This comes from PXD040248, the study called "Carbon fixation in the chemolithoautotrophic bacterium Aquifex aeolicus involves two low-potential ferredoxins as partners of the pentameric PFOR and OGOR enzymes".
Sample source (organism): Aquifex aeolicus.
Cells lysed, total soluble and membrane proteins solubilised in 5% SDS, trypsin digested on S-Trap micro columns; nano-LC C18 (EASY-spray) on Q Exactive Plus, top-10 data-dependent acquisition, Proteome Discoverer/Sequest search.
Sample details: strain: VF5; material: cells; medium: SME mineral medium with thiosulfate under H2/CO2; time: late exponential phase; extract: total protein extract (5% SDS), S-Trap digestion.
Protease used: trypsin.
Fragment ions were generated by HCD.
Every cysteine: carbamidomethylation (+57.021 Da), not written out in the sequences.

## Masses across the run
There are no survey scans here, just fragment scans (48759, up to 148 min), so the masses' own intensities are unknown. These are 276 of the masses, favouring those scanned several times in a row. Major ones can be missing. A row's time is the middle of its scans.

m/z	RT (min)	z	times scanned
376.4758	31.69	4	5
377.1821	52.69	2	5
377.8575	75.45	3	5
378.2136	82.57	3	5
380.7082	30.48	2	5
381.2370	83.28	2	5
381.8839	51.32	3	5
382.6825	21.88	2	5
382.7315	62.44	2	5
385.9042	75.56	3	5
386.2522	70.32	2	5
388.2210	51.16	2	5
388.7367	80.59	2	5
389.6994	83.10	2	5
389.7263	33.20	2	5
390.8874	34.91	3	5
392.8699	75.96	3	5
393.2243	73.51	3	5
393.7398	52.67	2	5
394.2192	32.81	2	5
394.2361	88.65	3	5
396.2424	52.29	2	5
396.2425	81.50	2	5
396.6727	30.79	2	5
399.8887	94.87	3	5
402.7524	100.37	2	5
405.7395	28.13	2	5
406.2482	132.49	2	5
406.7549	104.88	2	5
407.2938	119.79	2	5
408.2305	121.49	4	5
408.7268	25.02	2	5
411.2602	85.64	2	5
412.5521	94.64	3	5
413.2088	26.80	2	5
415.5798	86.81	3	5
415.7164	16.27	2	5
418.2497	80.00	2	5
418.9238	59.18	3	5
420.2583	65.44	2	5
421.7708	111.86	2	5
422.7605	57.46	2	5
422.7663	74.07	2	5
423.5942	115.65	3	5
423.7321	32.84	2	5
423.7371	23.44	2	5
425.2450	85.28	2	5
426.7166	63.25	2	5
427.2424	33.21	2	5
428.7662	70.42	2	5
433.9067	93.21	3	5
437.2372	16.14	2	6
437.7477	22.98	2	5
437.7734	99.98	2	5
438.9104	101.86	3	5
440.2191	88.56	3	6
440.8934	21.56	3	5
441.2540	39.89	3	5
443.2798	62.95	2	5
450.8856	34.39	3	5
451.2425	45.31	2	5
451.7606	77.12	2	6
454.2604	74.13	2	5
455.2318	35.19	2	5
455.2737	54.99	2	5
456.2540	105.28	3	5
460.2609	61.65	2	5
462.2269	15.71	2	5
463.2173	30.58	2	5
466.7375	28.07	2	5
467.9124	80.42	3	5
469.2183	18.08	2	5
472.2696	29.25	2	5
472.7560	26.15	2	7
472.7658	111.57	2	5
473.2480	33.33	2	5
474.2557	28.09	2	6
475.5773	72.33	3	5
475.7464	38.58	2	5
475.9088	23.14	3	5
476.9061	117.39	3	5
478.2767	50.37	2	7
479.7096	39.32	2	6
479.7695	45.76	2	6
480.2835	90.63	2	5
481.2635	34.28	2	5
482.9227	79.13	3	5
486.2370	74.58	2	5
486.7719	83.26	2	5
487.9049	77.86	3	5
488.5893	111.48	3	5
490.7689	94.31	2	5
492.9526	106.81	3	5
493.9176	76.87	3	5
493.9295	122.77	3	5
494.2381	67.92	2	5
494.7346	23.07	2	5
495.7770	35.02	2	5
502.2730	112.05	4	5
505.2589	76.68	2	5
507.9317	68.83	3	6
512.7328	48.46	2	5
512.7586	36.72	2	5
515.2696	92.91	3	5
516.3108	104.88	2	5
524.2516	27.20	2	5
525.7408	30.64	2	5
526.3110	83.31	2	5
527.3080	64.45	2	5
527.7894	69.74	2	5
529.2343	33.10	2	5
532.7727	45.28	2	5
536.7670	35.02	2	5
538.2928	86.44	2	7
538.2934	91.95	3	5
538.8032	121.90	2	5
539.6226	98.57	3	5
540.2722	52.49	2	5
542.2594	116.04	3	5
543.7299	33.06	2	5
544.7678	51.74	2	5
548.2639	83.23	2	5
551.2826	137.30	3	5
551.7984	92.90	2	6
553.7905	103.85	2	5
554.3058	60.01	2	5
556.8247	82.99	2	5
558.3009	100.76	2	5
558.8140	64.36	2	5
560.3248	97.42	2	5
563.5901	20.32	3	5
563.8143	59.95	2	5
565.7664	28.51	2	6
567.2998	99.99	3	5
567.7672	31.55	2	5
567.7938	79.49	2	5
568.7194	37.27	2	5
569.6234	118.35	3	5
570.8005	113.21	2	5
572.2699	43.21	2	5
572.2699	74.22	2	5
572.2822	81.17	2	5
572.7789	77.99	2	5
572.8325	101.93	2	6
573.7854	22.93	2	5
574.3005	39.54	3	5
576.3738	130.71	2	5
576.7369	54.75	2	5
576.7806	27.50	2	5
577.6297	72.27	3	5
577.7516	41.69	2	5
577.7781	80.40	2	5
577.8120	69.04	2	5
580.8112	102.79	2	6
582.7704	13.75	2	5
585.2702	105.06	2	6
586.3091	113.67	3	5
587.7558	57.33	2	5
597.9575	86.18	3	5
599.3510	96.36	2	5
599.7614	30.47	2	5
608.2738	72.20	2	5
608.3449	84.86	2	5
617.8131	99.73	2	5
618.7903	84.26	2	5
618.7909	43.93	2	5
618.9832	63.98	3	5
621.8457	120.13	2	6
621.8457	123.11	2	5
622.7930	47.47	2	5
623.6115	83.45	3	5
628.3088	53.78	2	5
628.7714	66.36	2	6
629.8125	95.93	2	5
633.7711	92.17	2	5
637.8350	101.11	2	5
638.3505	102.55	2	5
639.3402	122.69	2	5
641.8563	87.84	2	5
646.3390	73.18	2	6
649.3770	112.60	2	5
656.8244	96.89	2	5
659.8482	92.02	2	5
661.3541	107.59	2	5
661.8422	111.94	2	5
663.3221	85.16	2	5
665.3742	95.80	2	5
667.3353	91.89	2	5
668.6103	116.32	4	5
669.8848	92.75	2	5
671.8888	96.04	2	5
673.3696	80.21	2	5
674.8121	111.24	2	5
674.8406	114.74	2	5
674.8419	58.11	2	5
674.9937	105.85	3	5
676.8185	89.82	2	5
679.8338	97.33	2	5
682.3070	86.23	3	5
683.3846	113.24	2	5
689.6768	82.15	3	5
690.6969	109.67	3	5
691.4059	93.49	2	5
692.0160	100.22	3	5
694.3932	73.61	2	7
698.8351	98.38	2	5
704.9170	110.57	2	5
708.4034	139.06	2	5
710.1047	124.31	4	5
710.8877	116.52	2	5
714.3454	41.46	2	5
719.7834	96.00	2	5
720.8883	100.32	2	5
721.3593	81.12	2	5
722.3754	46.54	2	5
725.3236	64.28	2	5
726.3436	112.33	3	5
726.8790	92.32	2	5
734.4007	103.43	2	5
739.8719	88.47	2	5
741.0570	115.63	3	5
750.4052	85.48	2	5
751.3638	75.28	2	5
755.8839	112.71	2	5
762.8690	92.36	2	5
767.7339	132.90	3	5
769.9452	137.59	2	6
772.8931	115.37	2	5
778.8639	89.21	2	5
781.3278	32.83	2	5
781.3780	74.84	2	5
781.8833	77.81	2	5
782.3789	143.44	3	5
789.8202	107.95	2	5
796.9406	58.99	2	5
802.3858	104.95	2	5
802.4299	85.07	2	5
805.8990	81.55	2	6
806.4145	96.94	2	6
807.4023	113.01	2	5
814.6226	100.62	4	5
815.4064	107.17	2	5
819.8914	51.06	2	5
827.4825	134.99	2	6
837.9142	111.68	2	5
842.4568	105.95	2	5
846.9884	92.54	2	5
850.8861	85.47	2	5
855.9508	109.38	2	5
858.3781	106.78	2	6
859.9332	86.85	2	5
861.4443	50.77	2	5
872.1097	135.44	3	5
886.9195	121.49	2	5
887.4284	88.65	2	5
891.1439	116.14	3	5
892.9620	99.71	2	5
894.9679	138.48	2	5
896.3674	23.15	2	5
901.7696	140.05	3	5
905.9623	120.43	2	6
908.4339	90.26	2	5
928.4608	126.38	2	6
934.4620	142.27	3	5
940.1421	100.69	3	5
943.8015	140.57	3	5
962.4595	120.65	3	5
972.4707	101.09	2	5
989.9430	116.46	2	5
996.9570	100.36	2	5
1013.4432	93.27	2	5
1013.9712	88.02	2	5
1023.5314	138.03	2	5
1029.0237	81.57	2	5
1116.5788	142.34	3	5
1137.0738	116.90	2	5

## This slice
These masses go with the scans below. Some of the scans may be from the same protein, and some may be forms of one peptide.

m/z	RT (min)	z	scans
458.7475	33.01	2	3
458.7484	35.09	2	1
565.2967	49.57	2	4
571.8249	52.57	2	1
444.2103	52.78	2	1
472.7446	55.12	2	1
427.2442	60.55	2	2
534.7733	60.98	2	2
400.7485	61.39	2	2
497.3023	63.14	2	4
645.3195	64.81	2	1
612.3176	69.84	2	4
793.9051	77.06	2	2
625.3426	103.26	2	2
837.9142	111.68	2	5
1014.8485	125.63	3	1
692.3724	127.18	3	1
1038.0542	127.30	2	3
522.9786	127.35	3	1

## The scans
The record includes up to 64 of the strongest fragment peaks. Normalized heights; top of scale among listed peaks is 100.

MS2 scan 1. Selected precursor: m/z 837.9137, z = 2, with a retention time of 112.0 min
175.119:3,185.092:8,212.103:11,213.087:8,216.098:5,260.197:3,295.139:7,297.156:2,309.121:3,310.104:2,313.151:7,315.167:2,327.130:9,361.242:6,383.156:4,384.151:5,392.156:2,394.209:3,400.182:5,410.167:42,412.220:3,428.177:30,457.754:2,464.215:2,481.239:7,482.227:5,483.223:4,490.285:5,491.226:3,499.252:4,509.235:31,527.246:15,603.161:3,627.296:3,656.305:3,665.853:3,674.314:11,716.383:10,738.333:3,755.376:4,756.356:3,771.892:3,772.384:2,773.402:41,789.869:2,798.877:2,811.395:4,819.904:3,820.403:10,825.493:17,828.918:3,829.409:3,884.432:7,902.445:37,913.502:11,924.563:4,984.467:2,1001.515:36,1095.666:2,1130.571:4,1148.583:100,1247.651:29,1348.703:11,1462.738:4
Identified fragments:
ion	m/z
y10	1148.58
b4-H2O	410.17
y7	773.40
y8	902.45
y9	1001.52
b5-H2O	509.24
b4	428.18
y11	1247.65
b5	527.25
b6	674.31
internal-PN	212.10
y12	1348.70
y6	716.38
b3	327.13
a2	185.09
b2	213.09
internal-PNT-H2O	295.14
internal-PNT	313.15
y3	361.24
a4	400.18
y4	490.29
internal-NT	216.10
a5	499.25
y13	1462.74
y10-H2O	1130.57
b7-H2O	755.38
y14-NH3++	771.89
internal-PNTV	412.22
b6-H2O	656.31
b7-NH3	756.36
b3-H2O	309.12
y12-H2O++	665.85
precursor-NH3++	829.41
y2	260.20
internal-NTV-H2O	297.16
internal-NTV	315.17
b3-NH3	310.10
Best match: DPNTVFVEGPEETLK
Certainty: very strong
Runners-up: nothing close
Source protein: Dihydrolipoyl dehydrogenase (lpdA, O66945)

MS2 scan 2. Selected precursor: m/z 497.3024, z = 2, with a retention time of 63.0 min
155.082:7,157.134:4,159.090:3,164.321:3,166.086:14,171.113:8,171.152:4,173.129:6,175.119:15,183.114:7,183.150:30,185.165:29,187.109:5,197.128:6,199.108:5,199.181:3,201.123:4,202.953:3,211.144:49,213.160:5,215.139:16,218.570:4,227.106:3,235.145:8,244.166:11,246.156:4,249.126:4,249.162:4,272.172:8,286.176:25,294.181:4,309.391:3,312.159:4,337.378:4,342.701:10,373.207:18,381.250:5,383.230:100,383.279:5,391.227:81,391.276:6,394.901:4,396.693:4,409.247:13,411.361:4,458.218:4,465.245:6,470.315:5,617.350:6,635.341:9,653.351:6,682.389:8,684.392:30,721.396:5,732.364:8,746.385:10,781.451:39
Identified fragments:
ion	m/z
y7++	391.23
y7	781.45
y6	684.39
a2	185.17
y3	373.21
internal-LPPT	409.25
y6++	342.70
internal-PPTIPE	635.34
b2	213.16
Best match: VLPPTIPEK
Certainty: moderate
Runners-up: nothing close
Source protein: Thil AANH domain-containing protein (aq_898, O67046), if the peptide is right

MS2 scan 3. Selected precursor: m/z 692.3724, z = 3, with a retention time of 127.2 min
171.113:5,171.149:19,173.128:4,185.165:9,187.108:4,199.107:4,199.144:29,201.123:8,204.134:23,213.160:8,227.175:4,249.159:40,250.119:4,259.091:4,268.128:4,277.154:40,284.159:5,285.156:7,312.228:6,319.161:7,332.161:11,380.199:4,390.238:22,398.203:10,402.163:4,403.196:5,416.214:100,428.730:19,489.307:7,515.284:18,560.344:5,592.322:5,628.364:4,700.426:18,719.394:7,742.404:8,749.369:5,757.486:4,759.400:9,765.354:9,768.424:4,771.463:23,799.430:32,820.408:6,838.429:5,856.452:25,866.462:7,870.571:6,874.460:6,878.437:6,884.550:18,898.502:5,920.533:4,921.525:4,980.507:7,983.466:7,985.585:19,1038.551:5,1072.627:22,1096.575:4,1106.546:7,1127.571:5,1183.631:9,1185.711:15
Identified fragments:
ion	m/z
y4	416.21
a2	249.16
b2	277.15
y8	799.43
y2	204.13
b3	390.24
y5	515.28
y4-H2O	398.20
internal-LV-CO	185.17
y12	1183.63
internal-LV	213.16
y7	742.40
b4	489.31
internal-GNL	285.16
y3	319.16
b9-H2O	874.46
b5	560.34
y9	898.50
internal-VA	171.11
y12++	592.32
y6	628.36
internal-IL	227.18
y2-NH3	187.11
internal-PT	199.11
Best match: YILVATGSSPTSVGNLVPDGK
Certainty: very strong
Runners-up: nothing close
Source protein: Dihydrolipoyl dehydrogenase (lpdA, O66945)
Likely interfering peptide: VVLSTIAPTELLK, charge 2, m/z 692.43; its peaks: b2 199.14, b3 312.23, y6 700.43, y7 771.46, y8 884.55, y10 1072.63, y11 1185.71

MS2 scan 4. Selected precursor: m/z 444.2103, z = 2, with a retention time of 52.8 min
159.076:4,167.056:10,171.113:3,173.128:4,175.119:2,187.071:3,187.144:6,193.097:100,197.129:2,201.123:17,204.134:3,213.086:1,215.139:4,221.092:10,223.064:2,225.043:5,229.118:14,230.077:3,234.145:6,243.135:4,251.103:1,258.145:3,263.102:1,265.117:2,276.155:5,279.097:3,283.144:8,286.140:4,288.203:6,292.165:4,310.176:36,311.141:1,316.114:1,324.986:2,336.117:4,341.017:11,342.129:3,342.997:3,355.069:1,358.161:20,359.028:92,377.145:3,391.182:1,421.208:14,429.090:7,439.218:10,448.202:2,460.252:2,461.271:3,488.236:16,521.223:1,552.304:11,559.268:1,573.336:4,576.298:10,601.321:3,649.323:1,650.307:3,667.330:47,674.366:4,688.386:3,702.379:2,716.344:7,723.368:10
Identified fragments:
ion	m/z
a2	193.10
y5	667.33
y2	310.18
internal-DIE	358.16
internal-DI-CO	201.12
y3-H2O	421.21
internal-DI	229.12
y4	552.30
b2	221.09
y3	439.22
b3	336.12
internal-IE-CO	215.14
y2-H2O	292.17
internal-IE	243.14
internal-YD	279.10
y5-NH3	650.31
y5-H2O	649.32
internal-YDIE	521.22
internal-YD-CO	251.10
Best match: GYDIEYK
Certainty: very strong
Runners-up: nothing close
Source protein: Dihydrolipoyl dehydrogenase (lpdA, O66945)

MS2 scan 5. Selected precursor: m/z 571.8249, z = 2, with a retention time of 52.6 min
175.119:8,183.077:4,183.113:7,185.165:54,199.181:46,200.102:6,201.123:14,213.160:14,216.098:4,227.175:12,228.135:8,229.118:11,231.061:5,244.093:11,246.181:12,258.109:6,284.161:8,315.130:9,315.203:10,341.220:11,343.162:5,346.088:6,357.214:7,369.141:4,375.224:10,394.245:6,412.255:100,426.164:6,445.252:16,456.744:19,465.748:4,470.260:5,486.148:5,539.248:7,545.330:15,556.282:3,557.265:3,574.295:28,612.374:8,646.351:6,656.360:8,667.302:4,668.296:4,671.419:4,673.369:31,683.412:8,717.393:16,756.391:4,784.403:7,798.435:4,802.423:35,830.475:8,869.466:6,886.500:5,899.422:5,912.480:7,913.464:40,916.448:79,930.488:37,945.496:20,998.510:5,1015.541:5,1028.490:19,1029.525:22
Identified fragments:
ion	m/z
a2	185.17
y8-NH3	913.46
y8	930.49
y8-H2O++	456.74
y5	545.33
b2	213.16
y2	246.18
b3	341.22
y3	375.22
internal-EQG	315.13
y6-NH3	656.36
y3-H2O	357.21
y8-H2O	912.48
b4	470.26
y8++	465.75
Best match: LVQEQGIEVK
Certainty: very strong
Runners-up: nothing close
Source protein: Thil AANH domain-containing protein (aq_898, O67046)
Likely interfering peptide: IDDDASIPPAK, charge 2, m/z 571.29; its peaks: b2 229.12, y3 315.20, y4 412.26, y6 612.37, y7 683.41, y8 798.44, y10 1028.49

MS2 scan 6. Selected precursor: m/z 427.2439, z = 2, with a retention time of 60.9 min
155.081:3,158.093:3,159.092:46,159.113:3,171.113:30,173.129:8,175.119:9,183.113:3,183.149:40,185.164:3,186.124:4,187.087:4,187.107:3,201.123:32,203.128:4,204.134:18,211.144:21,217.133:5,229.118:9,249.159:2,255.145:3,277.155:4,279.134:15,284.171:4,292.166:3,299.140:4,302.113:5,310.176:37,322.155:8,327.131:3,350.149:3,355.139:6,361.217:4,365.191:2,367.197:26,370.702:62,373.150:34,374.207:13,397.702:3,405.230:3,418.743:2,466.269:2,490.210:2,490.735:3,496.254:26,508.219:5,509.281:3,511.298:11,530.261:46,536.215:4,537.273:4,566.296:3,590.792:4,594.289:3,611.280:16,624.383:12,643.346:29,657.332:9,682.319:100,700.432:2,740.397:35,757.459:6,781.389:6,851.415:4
Identified fragments:
ion	m/z
y6++	370.70
y4	530.26
a2	183.15
y6	740.40
y5	643.35
y3	367.20
b2	211.14
y2	204.13
internal-PIY	374.21
internal-PIYY	537.27
y2-H2O	186.12
internal-PIYYG	594.29
y2-NH3	187.11
Best match: IPIYYGK
Certainty: very strong
Runners-up: nothing close
Source protein: Dihydrolipoyl dehydrogenase (lpdA, O66945)
Likely interfering peptide: AVADWYK, charge 2, m/z 426.72; its peaks: b2 171.11, y2 310.18, y3 496.25, y4 611.28, y5 682.32, y6 781.39

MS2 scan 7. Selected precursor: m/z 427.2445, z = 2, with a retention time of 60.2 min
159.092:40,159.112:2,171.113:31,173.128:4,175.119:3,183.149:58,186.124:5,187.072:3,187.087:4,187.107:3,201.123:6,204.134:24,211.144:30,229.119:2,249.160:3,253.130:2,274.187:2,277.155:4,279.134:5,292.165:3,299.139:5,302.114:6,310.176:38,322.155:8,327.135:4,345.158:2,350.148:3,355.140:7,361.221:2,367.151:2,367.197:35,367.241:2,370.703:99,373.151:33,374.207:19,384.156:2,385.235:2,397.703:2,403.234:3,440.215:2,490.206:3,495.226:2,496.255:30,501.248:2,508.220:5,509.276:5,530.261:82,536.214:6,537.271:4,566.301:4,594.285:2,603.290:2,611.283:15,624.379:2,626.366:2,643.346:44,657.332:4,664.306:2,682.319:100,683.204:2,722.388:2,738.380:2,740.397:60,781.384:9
Same precursor as scan 6. The peaks in common include scan 6's b2, y2, y3, y4, y5, y6 and y6++.
Identified fragments:
ion	m/z
y6++	370.70
y4	530.26
y6	740.40
a2	183.15
y5	643.35
y3	367.20
b2	211.14
y2	204.13
internal-PIY	374.21
internal-YY-CO	299.14
y2-H2O	186.12
internal-PIYY	537.27
internal-YY	327.14
internal-IY	277.16
internal-IY-CO	249.16
y2-NH3	187.11
internal-YYG	384.16
internal-IYY	440.22
Best match: IPIYYGK
Certainty: very strong
Runners-up: nothing close
Source protein: Dihydrolipoyl dehydrogenase (lpdA, O66945)
Likely interfering peptide: AVADWYK, charge 2, m/z 426.72; its peaks: b2 171.11, y2 310.18, y3 496.26, y4 611.28, y5 682.32, y6 781.38

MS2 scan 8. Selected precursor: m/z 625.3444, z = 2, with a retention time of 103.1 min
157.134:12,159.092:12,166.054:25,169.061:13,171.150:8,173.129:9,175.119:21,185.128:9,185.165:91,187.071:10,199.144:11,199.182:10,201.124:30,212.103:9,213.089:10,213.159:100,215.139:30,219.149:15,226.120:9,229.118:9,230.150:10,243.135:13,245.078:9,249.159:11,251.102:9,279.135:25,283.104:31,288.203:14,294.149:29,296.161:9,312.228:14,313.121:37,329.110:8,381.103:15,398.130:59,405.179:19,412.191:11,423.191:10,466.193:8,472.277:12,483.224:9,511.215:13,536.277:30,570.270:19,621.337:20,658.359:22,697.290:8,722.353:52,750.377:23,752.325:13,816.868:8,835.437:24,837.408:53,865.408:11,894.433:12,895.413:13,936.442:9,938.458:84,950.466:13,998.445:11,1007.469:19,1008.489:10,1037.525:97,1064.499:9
Identified fragments:
ion	m/z
b2	213.16
y9	1037.53
a2	185.17
y8	938.46
y7	837.41
y6	750.38
y1	175.12
y5	621.34
y2	288.20
b3	312.23
Best match: LVVTSEFGEIR
Certainty: very strong
Runners-up: nothing close
Source protein: M23ase beta-sheet core domain-containing protein (aq_2113, O67878)
Likely interfering peptide: EGNDLWLEM[Oxidation]K, charge 2, m/z 625.79; its peaks: b2 187.07, y2 294.15, y3 423.19, y4 536.28, y5 722.35, y6 835.44, y7 950.47

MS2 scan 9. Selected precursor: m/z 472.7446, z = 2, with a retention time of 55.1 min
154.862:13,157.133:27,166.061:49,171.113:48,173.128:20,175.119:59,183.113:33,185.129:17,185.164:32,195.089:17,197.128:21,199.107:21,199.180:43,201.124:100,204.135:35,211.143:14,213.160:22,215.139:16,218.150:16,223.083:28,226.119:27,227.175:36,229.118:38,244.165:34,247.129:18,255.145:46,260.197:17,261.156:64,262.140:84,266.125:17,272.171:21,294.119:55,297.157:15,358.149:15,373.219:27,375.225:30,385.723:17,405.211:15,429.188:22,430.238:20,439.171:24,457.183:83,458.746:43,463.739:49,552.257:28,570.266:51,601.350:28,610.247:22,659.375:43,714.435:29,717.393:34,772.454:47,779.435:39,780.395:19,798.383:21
Identified fragments:
ion	m/z
y2	262.14
b4	457.18
b3	294.12
b5	570.27
precursor-H2O++	463.74
b1	166.06
y7	779.44
y3	375.23
b2	223.08
b5-H2O	552.26
b4-H2O	439.17
a4	429.19
b7	798.38
a3	266.13
a2	195.09
internal-GAYL	405.21
Best match: [Formyl]-HGAYLLDK
Certainty: strong
Runners-up: nothing close
Source protein: Dihydrolipoyl dehydrogenase (lpdA, O66945)

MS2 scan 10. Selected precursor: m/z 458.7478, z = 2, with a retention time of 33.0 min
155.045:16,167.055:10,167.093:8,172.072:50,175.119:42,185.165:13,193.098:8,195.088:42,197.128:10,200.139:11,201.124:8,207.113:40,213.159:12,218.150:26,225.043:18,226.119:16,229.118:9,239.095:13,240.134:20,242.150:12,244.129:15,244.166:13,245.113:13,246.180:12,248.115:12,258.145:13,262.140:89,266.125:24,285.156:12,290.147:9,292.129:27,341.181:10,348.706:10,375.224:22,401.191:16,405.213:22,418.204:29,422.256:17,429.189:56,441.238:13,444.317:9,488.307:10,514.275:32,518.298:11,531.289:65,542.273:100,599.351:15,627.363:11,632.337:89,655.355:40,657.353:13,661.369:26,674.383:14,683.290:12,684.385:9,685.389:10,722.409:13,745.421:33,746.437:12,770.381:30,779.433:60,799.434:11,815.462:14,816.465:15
Against scan 9, this peptide measures about 27.99 Da lighter. Recurring here: scan 9's y2, y3 and y7. Shifted by that mass: scan 9's b2 to 195.09, b3 to 266.13, b4 to 429.19, b5 to 542.27, b7 to 770.38.
Identified fragments:
ion	m/z
b5	542.27
y2	262.14
y7	779.43
b4	429.19
b2	195.09
b6	655.36
a5	514.28
b7	770.38
internal-GAY	292.13
b3	266.13
internal-GAYL	405.21
y3	375.22
a4	401.19
y2-H2O	244.13
y6	722.41
y2-NH3	245.11
b3-H2O	248.12
a6	627.36
y4	488.31
a2	167.09
Best match: HGAYLLDK
Certainty: very strong
Runners-up: nothing close
Source protein: Dihydrolipoyl dehydrogenase (lpdA, O66945)
Likely interfering peptide: GNLTLQDR, charge 2, m/z 458.75; its peaks: b2 172.07, y1 175.12, b3 285.16, y2 290.15, y3 418.20, y4 531.29, y5 632.34, y6 745.42

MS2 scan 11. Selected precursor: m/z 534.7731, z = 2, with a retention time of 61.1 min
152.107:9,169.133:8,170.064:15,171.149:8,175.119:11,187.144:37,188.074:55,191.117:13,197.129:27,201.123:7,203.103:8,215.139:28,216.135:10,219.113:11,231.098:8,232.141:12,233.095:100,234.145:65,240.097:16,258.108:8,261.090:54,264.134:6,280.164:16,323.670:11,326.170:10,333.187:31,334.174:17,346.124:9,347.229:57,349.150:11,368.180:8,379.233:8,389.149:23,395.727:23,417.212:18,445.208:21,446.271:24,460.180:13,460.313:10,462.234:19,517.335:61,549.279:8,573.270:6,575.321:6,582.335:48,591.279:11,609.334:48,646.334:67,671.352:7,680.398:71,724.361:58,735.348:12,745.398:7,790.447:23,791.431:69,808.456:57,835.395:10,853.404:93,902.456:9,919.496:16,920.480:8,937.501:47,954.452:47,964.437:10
Identified fragments:
ion	m/z
a2	233.10
y6	680.40
y7-NH3	791.43
y2	234.15
y5	517.34
y7	808.46
y3	347.23
b2	261.09
y8	937.50
y7-H2O++	395.73
b3	389.15
y7-H2O	790.45
internal-QYGI	462.23
internal-YGI	334.17
internal-EQ-H2O	240.10
y8-H2O	919.50
internal-QYG	349.15
y2-H2O	216.14
y4	460.31
b7	835.40
internal-EQ	258.11
y8-NH3	920.48
internal-IS	201.12
Best match: MEQYGIISK
Certainty: very strong
Runners-up: nothing close
Source protein: Dihydrolipoyl dehydrogenase (lpdA, O66945)

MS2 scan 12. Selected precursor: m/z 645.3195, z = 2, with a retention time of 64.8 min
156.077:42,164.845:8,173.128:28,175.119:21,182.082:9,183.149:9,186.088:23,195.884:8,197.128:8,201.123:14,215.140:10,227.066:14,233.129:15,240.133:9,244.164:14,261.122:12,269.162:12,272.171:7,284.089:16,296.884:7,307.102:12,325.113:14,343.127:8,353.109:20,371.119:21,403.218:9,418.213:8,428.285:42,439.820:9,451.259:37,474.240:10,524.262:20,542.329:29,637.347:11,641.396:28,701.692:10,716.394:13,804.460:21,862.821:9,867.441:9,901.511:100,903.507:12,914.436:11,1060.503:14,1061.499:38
Identified fragments:
ion	m/z
y8	901.51
y4	428.29
y8++	451.26
y5	542.33
y6	641.40
y7	804.46
b4-H2O	371.12
b3-H2O	284.09
b2-H2O	227.07
Best match: EDGSPYVNPAIK
Certainty: strong
Runners-up: nothing close
Source protein: Thil AANH domain-containing protein (aq_898, O67046)

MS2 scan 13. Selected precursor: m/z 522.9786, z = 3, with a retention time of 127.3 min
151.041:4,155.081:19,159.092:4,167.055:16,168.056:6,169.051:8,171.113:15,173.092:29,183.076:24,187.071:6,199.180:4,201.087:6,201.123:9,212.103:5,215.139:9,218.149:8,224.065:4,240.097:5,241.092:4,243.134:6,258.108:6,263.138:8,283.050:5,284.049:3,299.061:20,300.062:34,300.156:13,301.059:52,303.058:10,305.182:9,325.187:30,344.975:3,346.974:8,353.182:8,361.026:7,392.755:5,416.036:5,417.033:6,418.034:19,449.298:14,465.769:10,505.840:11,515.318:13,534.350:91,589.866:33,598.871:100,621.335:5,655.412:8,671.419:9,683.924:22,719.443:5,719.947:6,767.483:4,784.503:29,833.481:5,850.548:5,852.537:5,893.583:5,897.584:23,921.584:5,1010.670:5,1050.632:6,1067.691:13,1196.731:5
Identified fragments:
ion	m/z
y11++	598.87
y10++	534.35
y11-H2O++	589.87
a2	173.09
y7	784.50
b2-H2O	183.08
y8	897.58
y13++	683.92
internal-GL	171.11
y8++	449.30
y5	515.32
internal-GLE	300.16
y10	1067.69
y9++	505.84
y6	671.42
y2-NH3	201.12
y3	305.18
internal-LE-CO	215.14
y12++	655.41
b4-H2O	353.18
y2	218.15
internal-EG	187.07
b2	201.09
y14++ iso1	719.95
internal-LE	243.13
b3	258.11
y9	1010.67
y14++	719.44
b3-H2O	240.10
y7++	392.76
y11	1196.73
y7-NH3	767.48
Best match: EAGLEGLILRPLSAK
Certainty: very strong
Runners-up: nothing close
Source protein: Thil AANH domain-containing protein (aq_898, O67046)

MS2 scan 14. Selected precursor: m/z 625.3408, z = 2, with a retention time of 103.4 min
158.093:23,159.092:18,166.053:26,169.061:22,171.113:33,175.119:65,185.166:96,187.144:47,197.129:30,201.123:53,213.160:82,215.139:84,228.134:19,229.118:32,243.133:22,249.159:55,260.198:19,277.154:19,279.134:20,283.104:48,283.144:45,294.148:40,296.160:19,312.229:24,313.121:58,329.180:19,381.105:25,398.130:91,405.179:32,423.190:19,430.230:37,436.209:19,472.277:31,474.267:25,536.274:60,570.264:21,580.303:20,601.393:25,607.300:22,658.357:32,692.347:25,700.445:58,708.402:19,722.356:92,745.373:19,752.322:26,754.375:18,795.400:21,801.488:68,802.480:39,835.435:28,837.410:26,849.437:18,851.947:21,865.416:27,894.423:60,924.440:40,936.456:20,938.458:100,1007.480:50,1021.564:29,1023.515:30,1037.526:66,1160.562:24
The same precursor as scan 8 and at about the same time. Recurring here: scan 8's b2, b3, y1, y7, y8 and y9.
Identified fragments:
ion	m/z
y8	938.46
a2	185.17
b2	213.16
y9	1037.53
y1	175.12
y7	837.41
y4	474.27
b3	312.23
y1-NH3	158.09
Best match: LVVTSEFGEIR
Certainty: very strong
Runners-up: nothing close
Source protein: M23ase beta-sheet core domain-containing protein (aq_2113, O67878)
Likely interfering peptide: EGNDLWLEM[Oxidation]K, charge 2, m/z 625.79; its peaks: y2 294.15, y3 423.19, y4 536.27, y5 722.36, y6 835.44

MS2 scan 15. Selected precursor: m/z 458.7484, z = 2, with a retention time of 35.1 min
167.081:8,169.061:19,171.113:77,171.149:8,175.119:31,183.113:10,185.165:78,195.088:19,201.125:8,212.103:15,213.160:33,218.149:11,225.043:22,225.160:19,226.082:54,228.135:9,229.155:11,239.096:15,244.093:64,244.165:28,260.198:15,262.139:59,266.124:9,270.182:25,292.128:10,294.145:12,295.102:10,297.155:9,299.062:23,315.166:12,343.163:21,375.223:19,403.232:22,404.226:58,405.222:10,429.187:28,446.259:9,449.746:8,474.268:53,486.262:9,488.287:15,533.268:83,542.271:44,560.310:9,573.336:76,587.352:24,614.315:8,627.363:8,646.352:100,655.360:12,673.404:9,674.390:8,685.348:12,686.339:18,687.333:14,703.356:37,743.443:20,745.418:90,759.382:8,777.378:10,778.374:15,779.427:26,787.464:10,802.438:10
The same precursor as scan 10, but 2 min later. Recurring here: scan 10's b2, b3, b4, b5, b6, y2, y3 and y7.
Identified fragments:
ion	m/z
y2	262.14
b5	542.27
b4	429.19
y7	779.43
b2	195.09
y3	375.22
b6	655.36
b3	266.12
a6	627.36
precursor-H2O++	449.75
Best match: HGAYLLDK
Certainty: strong
Runners-up: nothing close
Source protein: Dihydrolipoyl dehydrogenase (lpdA, O66945)

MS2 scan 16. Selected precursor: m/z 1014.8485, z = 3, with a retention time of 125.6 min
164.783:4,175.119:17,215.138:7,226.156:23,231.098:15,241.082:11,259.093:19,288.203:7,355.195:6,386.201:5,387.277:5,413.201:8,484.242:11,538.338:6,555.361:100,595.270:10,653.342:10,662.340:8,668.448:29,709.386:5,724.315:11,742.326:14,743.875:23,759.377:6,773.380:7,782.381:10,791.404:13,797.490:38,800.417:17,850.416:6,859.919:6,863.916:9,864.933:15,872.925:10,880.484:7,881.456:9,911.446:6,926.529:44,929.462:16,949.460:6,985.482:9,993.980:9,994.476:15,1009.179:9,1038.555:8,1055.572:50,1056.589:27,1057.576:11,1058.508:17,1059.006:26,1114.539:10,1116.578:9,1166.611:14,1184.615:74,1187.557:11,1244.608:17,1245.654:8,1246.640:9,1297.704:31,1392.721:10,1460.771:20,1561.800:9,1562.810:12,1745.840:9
Identified fragments: no assignments
Best match: unidentified

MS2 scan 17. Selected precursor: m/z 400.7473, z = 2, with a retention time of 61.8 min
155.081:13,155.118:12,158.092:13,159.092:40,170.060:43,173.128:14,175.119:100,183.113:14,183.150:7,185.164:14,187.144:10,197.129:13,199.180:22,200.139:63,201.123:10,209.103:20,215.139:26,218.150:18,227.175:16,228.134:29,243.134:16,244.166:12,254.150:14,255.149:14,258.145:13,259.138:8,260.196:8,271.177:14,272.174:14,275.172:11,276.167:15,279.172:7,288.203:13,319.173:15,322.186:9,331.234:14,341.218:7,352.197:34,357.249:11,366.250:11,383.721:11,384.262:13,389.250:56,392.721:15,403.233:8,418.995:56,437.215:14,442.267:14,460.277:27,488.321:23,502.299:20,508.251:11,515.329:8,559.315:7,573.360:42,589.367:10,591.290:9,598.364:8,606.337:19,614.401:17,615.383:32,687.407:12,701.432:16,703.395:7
Identified fragments:
ion	m/z
a2	200.14
y5	573.36
b2	228.13
y4	460.28
y2	218.15
y4-H2O	442.27
y3	331.23
y2-NH3	201.12
b3	341.22
Best match: NLIEIAK
Certainty: weak
Runners-up: VQIELAK (very weak)
More than one peptide fits the precursor and some of the fragments.

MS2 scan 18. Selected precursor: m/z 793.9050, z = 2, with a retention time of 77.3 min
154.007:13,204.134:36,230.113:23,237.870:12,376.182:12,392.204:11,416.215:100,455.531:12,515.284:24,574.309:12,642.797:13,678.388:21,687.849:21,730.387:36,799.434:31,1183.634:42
Relative to scan 3, this peptide measures about 488.30 Da lighter. Recurring here: that scan's y2, y4, y5, y8 and y12.
Identified fragments:
ion	m/z
y4	416.22
y12	1183.63
y2	204.13
y8	799.43
y5	515.28
b3	230.11
Best match: ATGSSPTSVGNLVPDGK
Certainty: strong
Runners-up: nothing close
Source protein: Dihydrolipoyl dehydrogenase (lpdA, O66945)

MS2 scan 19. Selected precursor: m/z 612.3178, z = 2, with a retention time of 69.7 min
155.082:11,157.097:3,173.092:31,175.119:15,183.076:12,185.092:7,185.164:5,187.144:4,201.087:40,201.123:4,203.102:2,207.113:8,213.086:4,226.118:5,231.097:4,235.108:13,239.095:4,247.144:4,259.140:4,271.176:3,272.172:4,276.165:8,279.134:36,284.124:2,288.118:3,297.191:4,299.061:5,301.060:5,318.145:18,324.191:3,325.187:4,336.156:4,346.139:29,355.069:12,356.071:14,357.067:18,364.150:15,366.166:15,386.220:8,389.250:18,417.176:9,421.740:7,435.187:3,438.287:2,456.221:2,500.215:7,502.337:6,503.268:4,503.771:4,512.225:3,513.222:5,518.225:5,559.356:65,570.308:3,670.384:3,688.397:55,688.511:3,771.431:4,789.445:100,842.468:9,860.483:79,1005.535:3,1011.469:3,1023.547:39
Identified fragments:
ion	m/z
y7	789.45
y8	860.48
y5	559.36
y6	688.40
b2	201.09
y9	1023.55
a2	173.09
b3-H2O	346.14
y3	389.25
b3	364.15
y1	175.12
internal-AY	235.11
b2-H2O	183.08
y8-H2O	842.47
b4-H2O	417.18
internal-AY-CO	207.11
y2	276.17
y7-H2O++	386.22
y8-H2O++	421.74
y4	502.34
b5-H2O	518.23
a3	336.16
internal-TE-H2O	213.09
y9-H2O++ iso1	503.77
y2-NH3	259.14
y7-H2O	771.43
y9-H2O++	503.27
internal-TE	231.10
b4	435.19
internal-TEG	288.12
y6-H2O	670.38
y9-H2O	1005.54
y5-H2O++	271.18
internal-TE-CO	203.10
Best match: EAYATEGIITR
Certainty: very strong
Runners-up: nothing close
Source protein: Thil AANH domain-containing protein (aq_898, O67046)

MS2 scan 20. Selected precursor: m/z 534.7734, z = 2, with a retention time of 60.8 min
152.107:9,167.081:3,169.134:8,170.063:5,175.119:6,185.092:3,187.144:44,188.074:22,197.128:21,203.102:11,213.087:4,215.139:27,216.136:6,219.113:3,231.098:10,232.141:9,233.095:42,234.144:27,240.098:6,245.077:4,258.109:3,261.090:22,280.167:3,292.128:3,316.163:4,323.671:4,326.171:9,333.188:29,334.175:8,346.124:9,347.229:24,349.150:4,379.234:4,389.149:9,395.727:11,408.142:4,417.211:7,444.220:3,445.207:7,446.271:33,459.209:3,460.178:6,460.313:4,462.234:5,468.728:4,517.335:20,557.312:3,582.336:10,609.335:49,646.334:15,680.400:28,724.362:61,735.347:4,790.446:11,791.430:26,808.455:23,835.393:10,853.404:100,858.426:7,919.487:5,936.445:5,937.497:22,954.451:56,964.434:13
Same precursor as scan 11 and at about the same time. The peaks in common include that scan's b7, y2, y3, y4, y5, y6, y7 and y8.
Identified fragments:
ion	m/z
a2	233.10
y6	680.40
y2	234.14
y7-NH3	791.43
y3	347.23
y7	808.46
b2	261.09
y8	937.50
y5	517.34
y7-H2O	790.45
y7-H2O++	395.73
b7	835.39
b3	389.15
internal-YGI	334.18
y2-H2O	216.14
y8-H2O	919.49
internal-QYGI	462.23
internal-QYG	349.15
y4	460.31
Best match: MEQYGIISK
Certainty: very strong
Runners-up: nothing close
Source protein: Dihydrolipoyl dehydrogenase (lpdA, O66945)
Likely interfering peptide: LTEDYITGR, charge 2, m/z 534.27; its peaks: y1 175.12, b2 215.14, y2 232.14, y3 333.19, y4 446.27, b4 459.21, y5 609.34, y6 724.36, y7 853.40, y8 954.45

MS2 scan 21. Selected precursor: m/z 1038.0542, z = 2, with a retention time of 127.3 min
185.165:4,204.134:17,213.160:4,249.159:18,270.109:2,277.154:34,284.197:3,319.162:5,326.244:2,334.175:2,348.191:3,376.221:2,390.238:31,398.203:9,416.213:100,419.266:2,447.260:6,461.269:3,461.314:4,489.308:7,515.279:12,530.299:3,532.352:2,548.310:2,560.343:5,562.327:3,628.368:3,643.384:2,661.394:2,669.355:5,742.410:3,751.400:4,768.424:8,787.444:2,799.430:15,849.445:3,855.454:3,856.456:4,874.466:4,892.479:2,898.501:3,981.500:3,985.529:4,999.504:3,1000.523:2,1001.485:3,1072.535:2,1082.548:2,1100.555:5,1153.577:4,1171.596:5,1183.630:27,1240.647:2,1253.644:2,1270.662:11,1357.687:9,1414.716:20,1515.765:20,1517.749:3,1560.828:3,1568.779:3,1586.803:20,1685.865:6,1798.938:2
The same neutral mass as scan 3, at another charge and at about the same time. The peaks in common include that scan's y3, y4, y5, y6, y7, y8, y9 and y12.
Identified fragments:
ion	m/z
y4	416.21
b2	277.15
b3	390.24
y12	1183.63
y17	1586.80
y15	1414.72
y16	1515.77
a2	249.16
y2	204.13
y8	799.43
y5	515.28
y13	1270.66
y14	1357.69
y4-H2O	398.20
b4	489.31
y18	1685.87
b5	560.34
y3	319.16
internal-LV	213.16
y10	985.53
internal-LV-CO	185.17
a4	461.31
b9-H2O	874.47
internal-LVA	284.20
y6	628.37
y7	742.41
b16	1560.83
y9	898.50
y17-H2O	1568.78
internal-ILV	326.24
internal-PDG	270.11
b9	892.48
b6	661.39
a5	532.35
y13-NH3	1253.64
b6-H2O	643.38
y19	1798.94
Best match: YILVATGSSPTSVGNLVPDGK
Certainty: very strong
Runners-up: nothing close
Source protein: Dihydrolipoyl dehydrogenase (lpdA, O66945)

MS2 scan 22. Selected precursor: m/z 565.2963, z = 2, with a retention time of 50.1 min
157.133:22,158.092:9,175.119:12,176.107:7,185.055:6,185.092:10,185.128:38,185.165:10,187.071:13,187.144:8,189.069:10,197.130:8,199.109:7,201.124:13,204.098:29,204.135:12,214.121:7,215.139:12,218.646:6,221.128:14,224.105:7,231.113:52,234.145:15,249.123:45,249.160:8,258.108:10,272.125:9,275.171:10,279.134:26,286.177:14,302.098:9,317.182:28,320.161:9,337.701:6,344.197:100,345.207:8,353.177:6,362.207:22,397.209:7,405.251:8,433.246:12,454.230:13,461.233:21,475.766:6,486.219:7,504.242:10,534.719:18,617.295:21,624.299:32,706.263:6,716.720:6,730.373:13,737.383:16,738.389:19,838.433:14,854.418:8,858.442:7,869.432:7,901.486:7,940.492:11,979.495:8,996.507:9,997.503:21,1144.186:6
Identified fragments: no assignments
Best match: no peptide assigned
A peptide near this m/z would explain some peaks: MGTTLYGEAGK, charge 2, m/z 564.27; its peaks: b2 189.07, y2 204.14, y3 275.17, y5 461.23, y6 624.30, y7 737.38, y8 838.43

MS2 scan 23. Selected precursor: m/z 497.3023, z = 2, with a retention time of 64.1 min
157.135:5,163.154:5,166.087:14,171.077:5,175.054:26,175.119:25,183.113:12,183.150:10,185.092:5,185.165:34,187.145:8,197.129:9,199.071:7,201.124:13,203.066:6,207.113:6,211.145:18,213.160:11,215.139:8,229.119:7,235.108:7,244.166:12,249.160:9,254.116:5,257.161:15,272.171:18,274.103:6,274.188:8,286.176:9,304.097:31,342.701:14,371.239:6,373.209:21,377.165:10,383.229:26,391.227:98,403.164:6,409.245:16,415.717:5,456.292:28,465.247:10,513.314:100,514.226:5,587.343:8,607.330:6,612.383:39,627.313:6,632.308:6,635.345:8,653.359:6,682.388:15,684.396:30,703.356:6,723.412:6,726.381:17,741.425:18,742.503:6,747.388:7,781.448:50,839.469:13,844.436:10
Identified fragments:
ion	m/z
y7++	391.23
y7	781.45
a2	185.17
y6	684.40
y3	373.21
internal-LPPT	409.25
y6++	342.70
b2	213.16
y5	587.34
internal-PPTIPE	635.35
Best match: VLPPTIPEK
Certainty: very strong
Runners-up: nothing close
Source protein: Thil AANH domain-containing protein (aq_898, O67046)

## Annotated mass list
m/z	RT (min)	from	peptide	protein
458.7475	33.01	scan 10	HGAYLLDK	lpdA
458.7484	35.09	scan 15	HGAYLLDK	lpdA
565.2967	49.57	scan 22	not assigned	-
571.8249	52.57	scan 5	LVQEQGIEVK	Thil AANH domain-containing protein (O67046)
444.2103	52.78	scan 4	GYDIEYK	lpdA
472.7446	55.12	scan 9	[Formyl]-HGAYLLDK	lpdA
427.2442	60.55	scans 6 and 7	IPIYYGK	lpdA
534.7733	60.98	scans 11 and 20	MEQYGIISK	lpdA
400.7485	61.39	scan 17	NLIEIAK (only a guess)	-
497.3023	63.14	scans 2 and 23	VLPPTIPEK	Thil AANH domain-containing protein (O67046)
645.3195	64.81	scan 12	EDGSPYVNPAIK	Thil AANH domain-containing protein (O67046)
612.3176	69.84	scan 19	EAYATEGIITR	Thil AANH domain-containing protein (O67046)
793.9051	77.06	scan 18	ATGSSPTSVGNLVPDGK	lpdA
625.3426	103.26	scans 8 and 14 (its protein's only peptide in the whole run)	LVVTSEFGEIR	M23ase beta-sheet core domain-containing protein (O67878) (rests on one peptide)
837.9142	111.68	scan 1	DPNTVFVEGPEETLK	lpdA
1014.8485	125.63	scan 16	not assigned	-
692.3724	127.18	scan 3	YILVATGSSPTSVGNLVPDGK	lpdA
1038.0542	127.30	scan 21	YILVATGSSPTSVGNLVPDGK	lpdA
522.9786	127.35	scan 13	EAGLEGLILRPLSAK	Thil AANH domain-containing protein (O67046)

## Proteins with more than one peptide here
- Scans 1, 3, 4, 6, 7, 9, 10, 11, 15, 18, 20 and 21: 7 peptides of Dihydrolipoyl dehydrogenase (lpdA, O66945). These scans cover residues 55-62, 66-81, 107-113, 118-132 and 135-155 of its 465 residues.
- Scans 5, 12, 13, 19 and 23: 5 peptides of Thil AANH domain-containing protein (aq_898, O67046). These scans cover residues 22-31, 53-64, 147-170 and 222-232 of its 251 residues. Scan 2 may belong here too.